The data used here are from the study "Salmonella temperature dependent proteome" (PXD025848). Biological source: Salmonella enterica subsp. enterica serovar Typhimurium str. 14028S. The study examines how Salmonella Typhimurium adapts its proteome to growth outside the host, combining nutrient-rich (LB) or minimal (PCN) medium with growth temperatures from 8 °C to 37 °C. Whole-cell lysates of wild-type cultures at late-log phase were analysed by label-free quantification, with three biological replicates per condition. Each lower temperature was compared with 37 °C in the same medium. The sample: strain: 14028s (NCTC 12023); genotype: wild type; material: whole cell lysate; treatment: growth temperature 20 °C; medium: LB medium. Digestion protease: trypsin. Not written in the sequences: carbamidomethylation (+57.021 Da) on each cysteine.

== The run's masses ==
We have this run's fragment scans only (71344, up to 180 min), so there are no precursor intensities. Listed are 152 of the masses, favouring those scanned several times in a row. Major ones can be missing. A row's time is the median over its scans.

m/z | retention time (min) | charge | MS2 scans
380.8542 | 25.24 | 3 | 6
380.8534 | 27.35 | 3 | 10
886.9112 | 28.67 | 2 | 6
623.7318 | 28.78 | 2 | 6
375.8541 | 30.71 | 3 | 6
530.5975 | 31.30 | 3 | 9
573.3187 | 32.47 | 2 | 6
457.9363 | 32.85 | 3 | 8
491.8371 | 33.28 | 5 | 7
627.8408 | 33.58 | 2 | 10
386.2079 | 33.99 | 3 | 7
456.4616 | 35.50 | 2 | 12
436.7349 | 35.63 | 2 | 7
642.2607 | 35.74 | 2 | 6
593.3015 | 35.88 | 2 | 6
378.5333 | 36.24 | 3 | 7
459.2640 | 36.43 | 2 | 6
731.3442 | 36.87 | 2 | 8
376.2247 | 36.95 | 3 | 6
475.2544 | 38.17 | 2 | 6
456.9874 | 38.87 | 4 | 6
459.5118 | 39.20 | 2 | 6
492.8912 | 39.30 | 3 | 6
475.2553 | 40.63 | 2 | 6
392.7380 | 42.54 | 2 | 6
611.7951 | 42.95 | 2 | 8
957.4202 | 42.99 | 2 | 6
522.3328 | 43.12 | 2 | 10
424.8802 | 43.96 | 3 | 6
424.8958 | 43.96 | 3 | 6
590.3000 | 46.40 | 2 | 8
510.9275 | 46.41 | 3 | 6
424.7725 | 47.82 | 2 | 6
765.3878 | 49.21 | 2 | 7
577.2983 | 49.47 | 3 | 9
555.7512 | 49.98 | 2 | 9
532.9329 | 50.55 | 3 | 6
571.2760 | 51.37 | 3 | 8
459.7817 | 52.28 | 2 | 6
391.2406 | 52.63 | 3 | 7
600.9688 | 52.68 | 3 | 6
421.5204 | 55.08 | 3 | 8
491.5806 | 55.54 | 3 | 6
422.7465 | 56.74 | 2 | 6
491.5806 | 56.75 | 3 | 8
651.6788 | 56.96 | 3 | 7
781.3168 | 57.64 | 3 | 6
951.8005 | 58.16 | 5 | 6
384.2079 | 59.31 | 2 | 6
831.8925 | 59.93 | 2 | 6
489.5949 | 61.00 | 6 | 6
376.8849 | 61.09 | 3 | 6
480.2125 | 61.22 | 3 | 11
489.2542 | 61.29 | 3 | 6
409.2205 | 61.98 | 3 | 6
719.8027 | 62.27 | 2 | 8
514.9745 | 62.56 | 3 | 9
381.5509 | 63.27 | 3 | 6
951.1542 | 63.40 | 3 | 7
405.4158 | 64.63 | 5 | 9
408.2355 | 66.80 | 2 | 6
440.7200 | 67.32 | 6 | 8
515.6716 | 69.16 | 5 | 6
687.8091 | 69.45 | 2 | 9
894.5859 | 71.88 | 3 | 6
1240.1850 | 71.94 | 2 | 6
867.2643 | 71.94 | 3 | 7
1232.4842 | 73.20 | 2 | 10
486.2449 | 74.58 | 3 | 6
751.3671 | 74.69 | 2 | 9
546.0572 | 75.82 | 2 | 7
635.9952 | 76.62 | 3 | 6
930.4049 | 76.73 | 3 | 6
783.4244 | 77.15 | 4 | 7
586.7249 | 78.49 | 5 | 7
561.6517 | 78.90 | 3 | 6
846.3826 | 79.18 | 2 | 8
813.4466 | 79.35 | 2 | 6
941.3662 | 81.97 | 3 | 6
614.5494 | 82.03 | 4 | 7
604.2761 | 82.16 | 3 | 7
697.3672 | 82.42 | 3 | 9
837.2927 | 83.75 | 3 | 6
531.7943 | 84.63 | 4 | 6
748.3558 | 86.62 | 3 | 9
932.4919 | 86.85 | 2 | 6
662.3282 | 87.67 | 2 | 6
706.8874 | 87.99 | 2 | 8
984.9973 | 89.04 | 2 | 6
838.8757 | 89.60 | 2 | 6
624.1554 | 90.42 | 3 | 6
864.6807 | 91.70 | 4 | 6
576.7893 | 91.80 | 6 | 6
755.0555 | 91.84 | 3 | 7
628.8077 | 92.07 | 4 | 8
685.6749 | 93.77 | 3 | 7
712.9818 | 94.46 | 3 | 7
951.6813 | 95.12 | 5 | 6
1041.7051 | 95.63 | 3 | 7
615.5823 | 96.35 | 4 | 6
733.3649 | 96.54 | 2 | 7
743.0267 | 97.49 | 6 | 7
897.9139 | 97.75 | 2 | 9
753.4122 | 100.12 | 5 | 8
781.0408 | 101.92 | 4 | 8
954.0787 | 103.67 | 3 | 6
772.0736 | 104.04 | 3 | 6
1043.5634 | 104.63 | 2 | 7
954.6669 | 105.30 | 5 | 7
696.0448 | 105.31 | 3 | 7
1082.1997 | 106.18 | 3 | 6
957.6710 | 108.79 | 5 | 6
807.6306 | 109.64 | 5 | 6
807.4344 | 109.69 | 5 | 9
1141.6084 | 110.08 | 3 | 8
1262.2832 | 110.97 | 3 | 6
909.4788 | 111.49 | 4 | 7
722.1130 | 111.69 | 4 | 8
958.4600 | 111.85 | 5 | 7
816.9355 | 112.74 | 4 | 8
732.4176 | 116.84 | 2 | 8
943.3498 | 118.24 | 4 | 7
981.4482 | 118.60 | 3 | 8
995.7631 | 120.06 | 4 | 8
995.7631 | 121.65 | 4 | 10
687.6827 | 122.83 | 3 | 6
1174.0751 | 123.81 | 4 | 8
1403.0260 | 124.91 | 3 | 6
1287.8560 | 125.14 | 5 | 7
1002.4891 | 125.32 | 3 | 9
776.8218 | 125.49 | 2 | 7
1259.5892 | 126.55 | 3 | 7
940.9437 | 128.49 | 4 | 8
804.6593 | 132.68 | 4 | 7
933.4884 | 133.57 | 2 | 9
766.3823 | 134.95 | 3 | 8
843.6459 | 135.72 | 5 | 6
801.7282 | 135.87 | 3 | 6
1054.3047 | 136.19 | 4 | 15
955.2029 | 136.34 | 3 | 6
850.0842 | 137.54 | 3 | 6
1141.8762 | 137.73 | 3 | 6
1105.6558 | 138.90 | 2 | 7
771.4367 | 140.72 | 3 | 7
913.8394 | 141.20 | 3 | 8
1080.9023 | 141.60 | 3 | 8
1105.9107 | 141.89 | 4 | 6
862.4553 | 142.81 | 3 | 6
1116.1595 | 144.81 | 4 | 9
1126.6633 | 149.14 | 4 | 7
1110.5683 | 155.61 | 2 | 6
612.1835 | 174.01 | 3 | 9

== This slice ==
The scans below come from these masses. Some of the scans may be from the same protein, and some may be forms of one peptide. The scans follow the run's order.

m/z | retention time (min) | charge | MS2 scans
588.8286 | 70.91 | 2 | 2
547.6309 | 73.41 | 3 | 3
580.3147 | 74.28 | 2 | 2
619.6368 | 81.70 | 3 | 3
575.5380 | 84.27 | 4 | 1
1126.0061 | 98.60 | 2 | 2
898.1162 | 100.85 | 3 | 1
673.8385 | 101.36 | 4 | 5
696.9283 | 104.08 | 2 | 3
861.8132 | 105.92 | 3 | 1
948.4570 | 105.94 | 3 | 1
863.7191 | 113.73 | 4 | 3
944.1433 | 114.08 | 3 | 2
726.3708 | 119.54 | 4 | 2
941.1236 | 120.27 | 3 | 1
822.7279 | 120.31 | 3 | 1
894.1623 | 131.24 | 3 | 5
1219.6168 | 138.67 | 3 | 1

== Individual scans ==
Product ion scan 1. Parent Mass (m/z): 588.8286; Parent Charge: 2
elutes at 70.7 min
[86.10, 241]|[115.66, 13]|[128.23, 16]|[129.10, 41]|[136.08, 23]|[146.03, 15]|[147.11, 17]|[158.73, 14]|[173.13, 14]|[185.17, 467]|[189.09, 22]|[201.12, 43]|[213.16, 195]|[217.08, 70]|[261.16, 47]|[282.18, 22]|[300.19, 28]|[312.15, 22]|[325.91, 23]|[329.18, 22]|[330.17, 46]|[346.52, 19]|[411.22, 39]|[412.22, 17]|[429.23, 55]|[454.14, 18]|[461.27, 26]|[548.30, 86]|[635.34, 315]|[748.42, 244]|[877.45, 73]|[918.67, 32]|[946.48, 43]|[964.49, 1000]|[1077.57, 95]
Plausible peptides: {"VLSEISSSLNK": "confident"}
From: Pyrroline-5-carboxylate reductase (proC, A0A0F6AXK4)
Identified fragments: [(86.10, "Imm-L/I"), (129.10, "y1-H2O"), (147.11, "y1"), (173.13, "int(LS-CO)"), (185.17, "a2"), (189.09, "int(SE-CO)"), (201.12, "int(LS)"), (213.16, "b2"), (217.08, "int(SE)"), (261.16, "y2"), (282.18, "b3-H2O"), (300.19, "b3"), (312.15, "int(LSE-H2O)"), (330.17, "int(LSE)"), (411.22, "b4-H2O"), (429.23, "b4"), (461.27, "y4"), (548.30, "y5"), (635.34, "y6"), (748.42, "y7"), (877.45, "y8"), (946.48, "y9-H2O"), (964.49, "y9"), (1077.57, "y10")]

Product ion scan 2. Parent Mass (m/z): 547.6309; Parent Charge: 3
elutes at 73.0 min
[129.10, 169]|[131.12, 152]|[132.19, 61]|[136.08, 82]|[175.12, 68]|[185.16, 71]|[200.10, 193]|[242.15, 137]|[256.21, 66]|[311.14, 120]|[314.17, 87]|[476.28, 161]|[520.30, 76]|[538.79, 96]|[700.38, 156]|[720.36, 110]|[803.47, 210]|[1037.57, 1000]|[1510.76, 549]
Plausible peptides: {"IQAQYPHDVITTVR": "probable"}
From: Virulence transcriptional regulatory protein PhoP (phoP, D0ZV90)
Identified fragments: [(136.08, "Imm-Y"), (175.12, "y1"), (200.10, "int(QA)"), (242.15, "b2"), (476.28, "y4"), (700.38, "y12²⁺"), (803.47, "y7"), (1037.57, "y9"), (1510.76, "y13-NH3")]

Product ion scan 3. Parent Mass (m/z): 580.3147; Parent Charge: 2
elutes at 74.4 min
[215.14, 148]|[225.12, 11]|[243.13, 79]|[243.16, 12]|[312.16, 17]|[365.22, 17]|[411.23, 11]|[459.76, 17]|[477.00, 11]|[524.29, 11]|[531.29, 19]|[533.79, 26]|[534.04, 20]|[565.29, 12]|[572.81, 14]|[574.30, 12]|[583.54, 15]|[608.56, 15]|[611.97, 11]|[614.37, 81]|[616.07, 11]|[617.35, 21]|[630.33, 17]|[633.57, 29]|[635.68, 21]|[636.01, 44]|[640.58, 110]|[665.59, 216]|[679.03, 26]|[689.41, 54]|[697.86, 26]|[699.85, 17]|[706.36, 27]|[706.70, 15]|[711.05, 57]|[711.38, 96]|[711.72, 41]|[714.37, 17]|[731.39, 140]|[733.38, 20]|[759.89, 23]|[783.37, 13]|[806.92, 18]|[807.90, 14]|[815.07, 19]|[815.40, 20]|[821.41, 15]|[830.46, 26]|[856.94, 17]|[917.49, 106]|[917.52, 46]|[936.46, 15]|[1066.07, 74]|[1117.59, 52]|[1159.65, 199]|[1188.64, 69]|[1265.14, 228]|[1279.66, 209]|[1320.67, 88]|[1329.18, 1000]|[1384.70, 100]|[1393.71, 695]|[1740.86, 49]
Plausible peptides: {"ELSVNEEVIK": "probable"}
From: Virulence transcriptional regulatory protein PhoP (phoP, D0ZV90)
Identified fragments: [(215.14, "a2"), (225.12, "b2-H2O"), (243.13, "b2"), (312.16, "b3-H2O"), (411.23, "b4-H2O"), (617.35, "y5"), (714.37, "y6-NH3"), (731.39, "y6"), (830.46, "y7"), (917.49, "y8")]

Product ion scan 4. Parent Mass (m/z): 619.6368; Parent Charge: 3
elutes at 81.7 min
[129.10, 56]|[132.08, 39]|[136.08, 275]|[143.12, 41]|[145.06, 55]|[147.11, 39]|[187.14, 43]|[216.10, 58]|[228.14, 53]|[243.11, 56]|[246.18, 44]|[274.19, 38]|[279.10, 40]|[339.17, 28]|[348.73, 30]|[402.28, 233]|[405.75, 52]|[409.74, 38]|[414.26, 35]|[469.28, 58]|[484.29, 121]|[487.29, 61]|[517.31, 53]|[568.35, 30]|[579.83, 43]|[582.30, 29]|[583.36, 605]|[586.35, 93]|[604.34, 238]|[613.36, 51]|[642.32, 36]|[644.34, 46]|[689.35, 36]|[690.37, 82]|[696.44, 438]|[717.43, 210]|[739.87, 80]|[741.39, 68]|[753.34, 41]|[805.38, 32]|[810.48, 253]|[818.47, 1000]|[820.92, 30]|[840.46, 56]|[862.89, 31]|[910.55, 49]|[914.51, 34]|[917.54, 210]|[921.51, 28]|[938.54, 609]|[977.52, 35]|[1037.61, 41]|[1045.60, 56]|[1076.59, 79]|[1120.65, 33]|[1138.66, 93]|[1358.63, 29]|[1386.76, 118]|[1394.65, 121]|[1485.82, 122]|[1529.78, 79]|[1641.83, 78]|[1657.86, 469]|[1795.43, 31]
Plausible peptides: {"SGAYTVDWHVVSVDGHK": "probable"}
From: Copper resistance protein C (yobA, A0A0F6B2J9)
Identified fragments: [(129.10, "y1-H2O"), (136.08, "Imm-Y"), (145.06, "b2"), (147.11, "y1"), (216.10, "b3"), (582.30, "y10²⁺"), (642.32, "y6"), (689.35, "y12²⁺"), (739.87, "y13²⁺"), (741.39, "y7"), (840.46, "y8"), (977.52, "y9"), (1641.83, "y14")]
Looks chimeric with: RIDVVINQVTISDVRK/3 at m/z 619.03, with y3 402.28, b4 484.29, y4 517.31, b5 583.36, y5 604.34, b6 696.44, y6 717.43, b7 810.48, y7 818.47, y8 917.54, b8 938.54, b9 1037.61, y9 1045.60, b10 1138.66

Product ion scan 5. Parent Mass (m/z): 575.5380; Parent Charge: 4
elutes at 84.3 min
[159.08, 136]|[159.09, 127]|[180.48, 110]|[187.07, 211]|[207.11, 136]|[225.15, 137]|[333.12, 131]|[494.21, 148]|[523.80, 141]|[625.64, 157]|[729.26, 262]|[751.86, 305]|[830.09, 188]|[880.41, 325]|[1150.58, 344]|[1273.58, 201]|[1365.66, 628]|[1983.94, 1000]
Plausible peptides: {"QAVQIEQHYGRPMDIEWAK": "possible"}
From: Phosphoenolpyruvate synthase (pps, A0A0F6B0U0), if the peptide is right
Identified fragments: [(159.09, "Imm-W"), (751.86, "y12²⁺"), (880.41, "y14²⁺"), (1365.66, "y11"), (1983.94, "y16-NH3")]

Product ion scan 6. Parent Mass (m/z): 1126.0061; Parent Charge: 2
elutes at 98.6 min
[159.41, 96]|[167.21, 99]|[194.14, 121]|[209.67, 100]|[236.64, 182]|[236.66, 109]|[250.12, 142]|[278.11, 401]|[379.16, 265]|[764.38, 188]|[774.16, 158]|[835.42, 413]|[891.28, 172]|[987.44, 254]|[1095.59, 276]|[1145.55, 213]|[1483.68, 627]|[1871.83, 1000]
Plausible peptides: {"NYTPYEGDESFLAGATDATTK": "probable"}
From: Formate acetyltransferase (pflB, A0A0F6AZB9)
Identified fragments: [(250.12, "a2"), (278.11, "b2"), (379.16, "b3"), (764.38, "y8"), (835.42, "y9")]

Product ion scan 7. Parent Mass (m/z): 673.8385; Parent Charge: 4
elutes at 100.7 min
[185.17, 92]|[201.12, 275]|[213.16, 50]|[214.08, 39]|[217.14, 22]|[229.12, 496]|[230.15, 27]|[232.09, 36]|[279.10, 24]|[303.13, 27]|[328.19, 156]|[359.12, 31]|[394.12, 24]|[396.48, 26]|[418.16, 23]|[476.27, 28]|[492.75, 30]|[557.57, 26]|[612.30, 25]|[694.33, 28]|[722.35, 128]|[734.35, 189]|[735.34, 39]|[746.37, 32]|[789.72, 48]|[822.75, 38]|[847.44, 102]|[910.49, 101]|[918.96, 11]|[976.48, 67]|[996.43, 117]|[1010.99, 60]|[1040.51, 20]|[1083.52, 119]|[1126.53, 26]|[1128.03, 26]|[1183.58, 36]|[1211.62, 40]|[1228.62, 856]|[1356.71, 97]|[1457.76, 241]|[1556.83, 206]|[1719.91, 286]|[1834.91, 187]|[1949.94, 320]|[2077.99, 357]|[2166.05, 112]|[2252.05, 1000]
Plausible peptides: {"VEVLSSGADDYVTKPFHIEEVMAR": "confident"}
From: Virulence transcriptional regulatory protein PhoP (phoP, D0ZV90)
Identified fragments: [(185.17, "int(VL-CO)"), (201.12, "a2"), (213.16, "int(VL)"), (214.08, "int(SSG-H2O)"), (229.12, "b2"), (230.15, "int(TK)"), (232.09, "int(SSG)"), (279.10, "int(DY)"), (303.13, "int(SSGA)"), (328.19, "b3"), (359.12, "int(GADD)"), (394.12, "int(DDY)"), (476.27, "y4"), (492.75, "y8²⁺"), (612.30, "y15³⁺"), (722.35, "y19³⁺"), (734.35, "y6"), (847.44, "y7"), (1010.99, "y17²⁺"), (1126.53, "y20²⁺"), (1228.62, "y10"), (1356.71, "y11"), (1457.76, "y12"), (1556.83, "y13"), (1719.91, "y14"), (1834.91, "y15"), (1949.94, "y16"), (2077.99, "y18"), (2252.05, "y20")]

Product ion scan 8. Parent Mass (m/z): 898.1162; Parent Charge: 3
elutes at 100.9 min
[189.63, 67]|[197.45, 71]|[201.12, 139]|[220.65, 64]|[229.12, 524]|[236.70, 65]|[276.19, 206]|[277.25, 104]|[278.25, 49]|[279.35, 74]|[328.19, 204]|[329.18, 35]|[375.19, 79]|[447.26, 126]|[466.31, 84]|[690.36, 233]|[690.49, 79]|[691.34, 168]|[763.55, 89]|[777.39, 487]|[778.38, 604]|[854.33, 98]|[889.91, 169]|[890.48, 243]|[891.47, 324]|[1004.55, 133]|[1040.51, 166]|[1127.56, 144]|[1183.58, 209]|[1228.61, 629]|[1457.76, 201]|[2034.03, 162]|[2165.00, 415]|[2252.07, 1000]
Same neutral mass as scan 7, at another charge and at about the same time. The peaks in common include scan 7's b2, b3, y10, y12 and y20.
Plausible peptides: {"VEVLSSGADDYVTKPFHIEEVMAR": "probable"}
From: Virulence transcriptional regulatory protein PhoP (phoP, D0ZV90)
Identified fragments: [(201.12, "a2"), (229.12, "b2"), (328.19, "b3"), (1228.61, "y10"), (1457.76, "y12"), (2165.00, "y19"), (2252.07, "y20")]

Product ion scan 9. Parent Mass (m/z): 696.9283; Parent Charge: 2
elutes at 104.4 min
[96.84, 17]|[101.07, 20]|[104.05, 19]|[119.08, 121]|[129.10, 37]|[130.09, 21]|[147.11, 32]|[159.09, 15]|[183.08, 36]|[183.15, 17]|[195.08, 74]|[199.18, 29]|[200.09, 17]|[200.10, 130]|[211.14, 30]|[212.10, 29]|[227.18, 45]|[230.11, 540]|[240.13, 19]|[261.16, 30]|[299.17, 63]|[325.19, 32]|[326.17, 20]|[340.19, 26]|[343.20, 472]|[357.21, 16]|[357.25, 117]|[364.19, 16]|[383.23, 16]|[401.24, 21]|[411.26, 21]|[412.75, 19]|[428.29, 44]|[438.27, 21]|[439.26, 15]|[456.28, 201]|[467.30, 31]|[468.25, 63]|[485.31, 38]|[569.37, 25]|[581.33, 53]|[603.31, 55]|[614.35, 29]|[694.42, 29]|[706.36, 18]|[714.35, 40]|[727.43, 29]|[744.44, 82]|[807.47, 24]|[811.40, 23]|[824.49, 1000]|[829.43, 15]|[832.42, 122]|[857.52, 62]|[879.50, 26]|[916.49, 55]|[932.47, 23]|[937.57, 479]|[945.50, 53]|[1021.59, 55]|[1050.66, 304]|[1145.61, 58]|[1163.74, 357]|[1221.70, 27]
Plausible peptides: {"TQLIIPLEQPLK": "confident"}
From: Copper resistance protein C (yobA, A0A0F6B2J9)
Identified fragments: [(101.07, "Imm-Q"), (129.10, "y1-H2O"), (130.09, "y1-NH3"), (147.11, "y1"), (183.15, "int(IP-CO)"), (199.18, "int(LI-CO)"), (211.14, "int(IP)"), (212.10, "b2-H2O"), (227.18, "int(LI)"), (230.11, "b2"), (325.19, "b3-H2O"), (326.17, "b3-NH3"), (340.19, "int(PLE)"), (343.20, "b3"), (357.25, "y3"), (412.75, "y7²⁺"), (428.29, "a4"), (438.27, "b4-H2O"), (439.26, "b4-NH3"), (456.28, "b4"), (467.30, "y4-H2O"), (468.25, "int(PLEQ)"), (485.31, "y4"), (569.37, "b5"), (614.35, "y5"), (727.43, "y6"), (824.49, "y7"), (937.57, "y8"), (1050.66, "y9"), (1163.74, "y10")]

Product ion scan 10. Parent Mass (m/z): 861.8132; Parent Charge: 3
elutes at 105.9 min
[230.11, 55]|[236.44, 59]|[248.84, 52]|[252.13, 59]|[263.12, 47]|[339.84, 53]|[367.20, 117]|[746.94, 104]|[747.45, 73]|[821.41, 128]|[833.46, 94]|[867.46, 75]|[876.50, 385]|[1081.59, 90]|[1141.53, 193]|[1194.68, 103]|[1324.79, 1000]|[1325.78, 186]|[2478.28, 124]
Plausible peptides: {"LTTYRGAIPTQSVLTITSNVVYGK selected as M+1": "possible"}
From: Formate acetyltransferase (pflB, A0A0F6AZB9), if the peptide is right
Identified fragments: [(367.20, "y3"), (867.46, "y8"), (876.50, "b8"), (1081.59, "y10"), (1194.68, "y11")]

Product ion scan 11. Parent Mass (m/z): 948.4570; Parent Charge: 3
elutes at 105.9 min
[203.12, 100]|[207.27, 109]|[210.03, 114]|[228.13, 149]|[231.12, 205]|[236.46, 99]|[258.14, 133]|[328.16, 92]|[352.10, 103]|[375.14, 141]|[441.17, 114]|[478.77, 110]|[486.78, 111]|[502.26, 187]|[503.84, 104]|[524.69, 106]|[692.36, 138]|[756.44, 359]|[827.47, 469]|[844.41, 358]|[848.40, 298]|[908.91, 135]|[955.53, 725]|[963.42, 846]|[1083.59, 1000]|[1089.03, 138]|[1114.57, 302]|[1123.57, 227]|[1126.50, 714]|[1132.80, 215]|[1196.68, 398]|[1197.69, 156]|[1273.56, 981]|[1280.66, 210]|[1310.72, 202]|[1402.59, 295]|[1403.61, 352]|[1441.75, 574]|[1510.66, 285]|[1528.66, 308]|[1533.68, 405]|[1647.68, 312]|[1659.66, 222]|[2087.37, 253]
Plausible peptides: {"STIGRQLAQQLNMEFYDSDQEIEK": "probable"}
From: Shikimate kinase 1 (aroK, P63601)
Identified fragments: [(228.13, "int(LN)"), (258.14, "y2-H2O"), (328.16, "int(AQQ)"), (375.14, "int(NME)"), (756.44, "b7"), (827.47, "b8"), (848.40, "y7"), (955.53, "b9"), (963.42, "y8"), (1083.59, "b10"), (1126.50, "y9"), (1196.68, "b11"), (1273.56, "y10"), (1310.72, "b12"), (1402.59, "y11"), (1441.75, "b13"), (1647.68, "y13")]

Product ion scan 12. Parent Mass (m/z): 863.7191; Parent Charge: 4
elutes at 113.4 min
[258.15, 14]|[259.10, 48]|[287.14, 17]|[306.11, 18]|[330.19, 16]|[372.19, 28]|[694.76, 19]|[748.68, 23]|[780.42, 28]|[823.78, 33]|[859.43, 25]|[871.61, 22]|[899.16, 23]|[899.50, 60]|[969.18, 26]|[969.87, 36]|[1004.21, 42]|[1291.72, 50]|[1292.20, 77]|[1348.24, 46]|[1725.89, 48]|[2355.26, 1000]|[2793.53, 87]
Plausible peptides: {"NSGLASQVINIPPFQVDLSRRELSVNEEVIK": "possible"}
From: Virulence transcriptional regulatory protein PhoP (phoP, D0ZV90), if the peptide is right
Identified fragments: [(258.15, "int(SGL)"), (259.10, "b3"), (287.14, "int(ASQ)"), (372.19, "b4"), (899.16, "y23³⁺"), (1348.24, "y23²⁺"), (2355.26, "y20")]

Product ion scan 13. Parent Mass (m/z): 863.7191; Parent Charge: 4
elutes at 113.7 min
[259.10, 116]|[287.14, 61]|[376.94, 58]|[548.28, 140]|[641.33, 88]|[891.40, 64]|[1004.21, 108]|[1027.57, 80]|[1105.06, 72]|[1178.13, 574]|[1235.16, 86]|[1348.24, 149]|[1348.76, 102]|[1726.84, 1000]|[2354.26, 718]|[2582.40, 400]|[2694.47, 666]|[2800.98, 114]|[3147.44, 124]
Plausible peptides: {"NSGLASQVINIPPFQVDLSRRELSVNEEVIK": "possible"}
From: Virulence transcriptional regulatory protein PhoP (phoP, D0ZV90), if the peptide is right
Identified fragments: [(259.10, "b3"), (287.14, "int(ASQ)"), (1027.57, "y27³⁺"), (1178.13, "y20²⁺"), (1348.24, "y23²⁺"), (2582.40, "y22")]

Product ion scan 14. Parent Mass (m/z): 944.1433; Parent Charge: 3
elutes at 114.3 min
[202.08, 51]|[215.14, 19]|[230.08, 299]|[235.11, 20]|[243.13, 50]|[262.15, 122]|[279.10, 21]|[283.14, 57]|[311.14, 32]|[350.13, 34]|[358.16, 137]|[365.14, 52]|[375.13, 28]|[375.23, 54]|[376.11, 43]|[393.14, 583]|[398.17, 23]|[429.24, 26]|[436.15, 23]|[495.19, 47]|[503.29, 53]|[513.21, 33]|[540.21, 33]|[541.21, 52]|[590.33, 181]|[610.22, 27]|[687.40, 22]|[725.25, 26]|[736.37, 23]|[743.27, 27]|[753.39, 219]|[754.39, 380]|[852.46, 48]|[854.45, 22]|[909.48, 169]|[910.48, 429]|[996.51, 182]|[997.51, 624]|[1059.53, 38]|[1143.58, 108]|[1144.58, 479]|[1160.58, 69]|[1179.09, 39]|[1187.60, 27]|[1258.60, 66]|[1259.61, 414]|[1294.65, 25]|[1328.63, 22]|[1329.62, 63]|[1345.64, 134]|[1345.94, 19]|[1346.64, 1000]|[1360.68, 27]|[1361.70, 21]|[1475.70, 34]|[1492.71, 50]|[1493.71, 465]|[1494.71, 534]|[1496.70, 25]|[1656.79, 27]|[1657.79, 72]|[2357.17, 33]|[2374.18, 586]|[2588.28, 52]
Plausible peptides: {"IEDVPQEQRDIFSLTNEEVQELAK": "probable"}
From: Phosphoenolpyruvate synthase (pps, A0A0F6B0U0)
Identified fragments: [(215.14, "a2"), (243.13, "b2"), (358.16, "b3"), (687.40, "y6"), (754.39, "y13²⁺"), (1059.53, "y9"), (1160.58, "y10"), (1179.09, "y20-NH3²⁺"), (1187.60, "y20²⁺"), (1294.65, "y22²⁺"), (2357.17, "y20-NH3"), (2374.18, "y20"), (2588.28, "y22")]

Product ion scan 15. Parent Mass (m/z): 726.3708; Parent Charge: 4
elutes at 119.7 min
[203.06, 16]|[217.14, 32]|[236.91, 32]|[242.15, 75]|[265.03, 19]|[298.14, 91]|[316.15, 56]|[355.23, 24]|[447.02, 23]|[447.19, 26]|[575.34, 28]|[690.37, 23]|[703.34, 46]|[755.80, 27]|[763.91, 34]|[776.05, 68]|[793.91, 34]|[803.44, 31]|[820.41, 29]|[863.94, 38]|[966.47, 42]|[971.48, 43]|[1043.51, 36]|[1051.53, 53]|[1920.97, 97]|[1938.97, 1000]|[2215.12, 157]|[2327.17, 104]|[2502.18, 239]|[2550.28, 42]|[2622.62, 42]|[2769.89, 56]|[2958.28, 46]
Plausible peptides: {"DSLMLQLYPDAELRESHTIDVLMGR": "probable"}
From: Virulence transcriptional regulatory protein PhoP (phoP, D0ZV90)
Identified fragments: [(203.06, "b2"), (242.15, "int(LQ)"), (298.14, "b3-H2O"), (316.15, "b3"), (355.23, "int(LQL)"), (447.19, "b4"), (575.34, "y5"), (690.37, "y6"), (763.91, "y13²⁺"), (803.44, "y7"), (863.94, "y15²⁺"), (1043.51, "b9-H2O"), (1051.53, "y18²⁺"), (1920.97, "y17-H2O"), (1938.97, "y17"), (2215.12, "y19")]

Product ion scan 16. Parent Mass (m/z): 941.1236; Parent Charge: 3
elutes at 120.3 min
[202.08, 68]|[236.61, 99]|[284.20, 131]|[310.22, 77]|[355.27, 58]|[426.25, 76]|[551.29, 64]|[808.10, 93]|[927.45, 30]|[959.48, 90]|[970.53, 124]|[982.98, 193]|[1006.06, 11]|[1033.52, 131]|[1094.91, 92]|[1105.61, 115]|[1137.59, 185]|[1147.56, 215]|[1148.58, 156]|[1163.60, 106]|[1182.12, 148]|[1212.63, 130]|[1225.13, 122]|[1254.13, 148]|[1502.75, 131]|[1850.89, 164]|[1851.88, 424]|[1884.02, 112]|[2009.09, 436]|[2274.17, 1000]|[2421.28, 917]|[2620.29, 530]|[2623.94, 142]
Plausible peptides: {"SNN[+0.9840]GSSPLVLWYNQLGMNDVDRVGGK": "probable"}
From: Phosphoenolpyruvate synthase (pps, A0A0F6B0U0)
Identified fragments: [(202.08, "b2"), (959.48, "y9"), (982.98, "y17²⁺"), (1137.59, "y20²⁺"), (1147.56, "y11"), (1502.75, "y14"), (1851.88, "y16"), (2274.17, "y20"), (2620.29, "y24")]

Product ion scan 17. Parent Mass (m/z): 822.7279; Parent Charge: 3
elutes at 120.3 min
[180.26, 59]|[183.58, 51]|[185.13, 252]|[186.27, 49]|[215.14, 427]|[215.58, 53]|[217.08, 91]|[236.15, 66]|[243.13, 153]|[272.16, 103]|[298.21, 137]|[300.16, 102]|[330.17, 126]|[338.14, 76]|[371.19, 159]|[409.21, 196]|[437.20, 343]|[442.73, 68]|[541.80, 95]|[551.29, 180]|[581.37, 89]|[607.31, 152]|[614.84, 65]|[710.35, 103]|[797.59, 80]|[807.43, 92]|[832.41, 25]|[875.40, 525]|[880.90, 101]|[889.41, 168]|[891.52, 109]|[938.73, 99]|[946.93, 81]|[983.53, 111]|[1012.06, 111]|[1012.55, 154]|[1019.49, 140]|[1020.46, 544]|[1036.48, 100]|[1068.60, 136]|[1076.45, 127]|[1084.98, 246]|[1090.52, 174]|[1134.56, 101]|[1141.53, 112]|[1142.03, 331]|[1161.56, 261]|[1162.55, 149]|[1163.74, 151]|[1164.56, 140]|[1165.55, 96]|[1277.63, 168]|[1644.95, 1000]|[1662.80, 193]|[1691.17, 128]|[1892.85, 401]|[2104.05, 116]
Plausible peptides: {"ALLEFDDQDAALQNDIREMMK": "confident"}
From: Phosphoenolpyruvate synthase (pps, A0A0F6B0U0)
Identified fragments: [(185.13, "b2"), (298.21, "b3"), (371.19, "int(DAAL)"), (710.35, "y12²⁺"), (807.43, "y6"), (880.90, "y15-NH3²⁺"), (889.41, "y15²⁺"), (946.93, "y16²⁺"), (1020.46, "y17²⁺"), (1036.48, "y8"), (1084.98, "y18²⁺"), (1141.53, "y19²⁺"), (1164.56, "y9"), (1277.63, "y10"), (1662.80, "y14"), (1892.85, "y16")]

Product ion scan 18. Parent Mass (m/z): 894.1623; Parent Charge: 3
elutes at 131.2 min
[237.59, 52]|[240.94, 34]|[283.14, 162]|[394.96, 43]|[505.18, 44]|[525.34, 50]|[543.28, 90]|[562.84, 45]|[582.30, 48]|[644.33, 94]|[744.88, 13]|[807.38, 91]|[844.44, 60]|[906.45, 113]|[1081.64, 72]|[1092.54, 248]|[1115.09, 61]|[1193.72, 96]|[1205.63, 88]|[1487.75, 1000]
Plausible peptides: {"AILGGLIASGQVLPGQIWVYTPSPDK": "probable"}
From: Pyrroline-5-carboxylate reductase (proC, A0A0F6AXK4)
Identified fragments: [(283.14, "int(PGQ)"), (525.34, "b6"), (543.28, "y5"), (582.30, "int(PGQIW)"), (644.33, "y6"), (807.38, "y7"), (906.45, "y8"), (1092.54, "y9"), (1193.72, "b13"), (1205.63, "y10"), (1487.75, "y13")]

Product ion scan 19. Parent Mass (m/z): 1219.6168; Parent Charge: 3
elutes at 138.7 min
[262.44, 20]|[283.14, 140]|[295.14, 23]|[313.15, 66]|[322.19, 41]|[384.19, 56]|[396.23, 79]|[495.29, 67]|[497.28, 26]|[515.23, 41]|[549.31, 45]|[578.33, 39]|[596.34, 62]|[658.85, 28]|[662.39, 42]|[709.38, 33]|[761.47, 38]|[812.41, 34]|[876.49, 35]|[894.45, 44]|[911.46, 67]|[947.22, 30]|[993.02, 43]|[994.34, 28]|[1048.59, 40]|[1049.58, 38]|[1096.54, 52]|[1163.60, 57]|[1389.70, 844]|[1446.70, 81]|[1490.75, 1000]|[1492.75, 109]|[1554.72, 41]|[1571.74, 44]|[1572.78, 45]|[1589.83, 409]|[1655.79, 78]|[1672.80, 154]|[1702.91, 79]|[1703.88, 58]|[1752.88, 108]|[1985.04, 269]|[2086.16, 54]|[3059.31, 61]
Plausible peptides: {"AMPNTPSLVNAGMTSVTPNALVTPEDTADVLNIFR": "confident"}
From: Pyrroline-5-carboxylate reductase (proC, A0A0F6AXK4)
Identified fragments: [(283.14, "int(PNA)"), (295.14, "int(PNT-H2O)"), (313.15, "int(PNT)"), (322.19, "y2"), (384.19, "int(TPNA)"), (396.23, "int(PNAL)"), (495.29, "int(PNALV)"), (515.23, "b5"), (549.31, "y4"), (596.34, "int(PNALVT)"), (662.39, "y5"), (761.47, "y6"), (812.41, "b8"), (876.49, "y7"), (894.45, "b9-NH3"), (911.46, "b9"), (993.02, "y18²⁺"), (1048.59, "y9"), (1096.54, "b11"), (1163.60, "y10"), (1389.70, "y12"), (1490.75, "y13"), (1554.72, "b16-NH3"), (1571.74, "b16"), (1572.78, "y14-NH3"), (1589.83, "y14"), (1655.79, "b17-NH3"), (1672.80, "b17"), (1702.91, "y15"), (1985.04, "y18")]

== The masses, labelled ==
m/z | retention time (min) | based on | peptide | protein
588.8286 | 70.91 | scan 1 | VLSEISSSLNK | proC
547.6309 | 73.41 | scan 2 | IQAQYPHDVITTVR | phoP
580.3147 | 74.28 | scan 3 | ELSVNEEVIK | phoP
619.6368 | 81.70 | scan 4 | SGAYTVDWHVVSVDGHK | yobA
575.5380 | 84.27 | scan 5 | QAVQIEQHYGRPMDIEWAK (uncertain) | pps, if the peptide is right
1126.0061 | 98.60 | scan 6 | NYTPYEGDESFLAGATDATTK | pflB
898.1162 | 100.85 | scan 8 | VEVLSSGADDYVTKPFHIEEVMAR | phoP
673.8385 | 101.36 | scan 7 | VEVLSSGADDYVTKPFHIEEVMAR | phoP
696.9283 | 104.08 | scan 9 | TQLIIPLEQPLK | yobA
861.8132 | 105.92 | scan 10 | LTTYRGAIPTQSVLTITSNVVYGK selected as M+1 (uncertain) | pflB, if the peptide is right
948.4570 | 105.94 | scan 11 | STIGRQLAQQLNMEFYDSDQEIEK | aroK
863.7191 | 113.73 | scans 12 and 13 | NSGLASQVINIPPFQVDLSRRELSVNEEVIK (uncertain) | phoP, if the peptide is right
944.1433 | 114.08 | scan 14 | IEDVPQEQRDIFSLTNEEVQELAK | pps
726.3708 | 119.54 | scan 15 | DSLMLQLYPDAELRESHTIDVLMGR | phoP
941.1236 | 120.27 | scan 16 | SNN[+0.9840]GSSPLVLWYNQLGMNDVDRVGGK | pps
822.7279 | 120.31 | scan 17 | ALLEFDDQDAALQNDIREMMK | pps
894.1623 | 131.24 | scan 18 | AILGGLIASGQVLPGQIWVYTPSPDK | proC
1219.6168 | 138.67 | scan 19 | AMPNTPSLVNAGMTSVTPNALVTPEDTADVLNIFR | proC

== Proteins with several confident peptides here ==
- Scans 1, 18 and 19: 3 peptides of Pyrroline-5-carboxylate reductase (proC, A0A0F6AXK4). These scans cover residues 16-41, 79-89 and 118-152 of its 269 residues.
- Scans 2, 3, 7, 8 and 15: 4 peptides of Virulence transcriptional regulatory protein PhoP (phoP, D0ZV90). These scans cover residues 89-112, 141-150, 173-197 and 202-215 of its 224 residues. Scans 12 and 13 may belong here too.
- Scans 4 and 9: 2 peptides of Copper resistance protein C (yobA, A0A0F6B2J9). These scans cover residues 86-114 of its 124 residues.
- Scans 14, 16 and 17: 3 peptides of Phosphoenolpyruvate synthase (pps, A0A0F6B0U0). These scans cover residues 2-27, 281-304 and 526-546 of its 792 residues. Scan 5 may belong here too.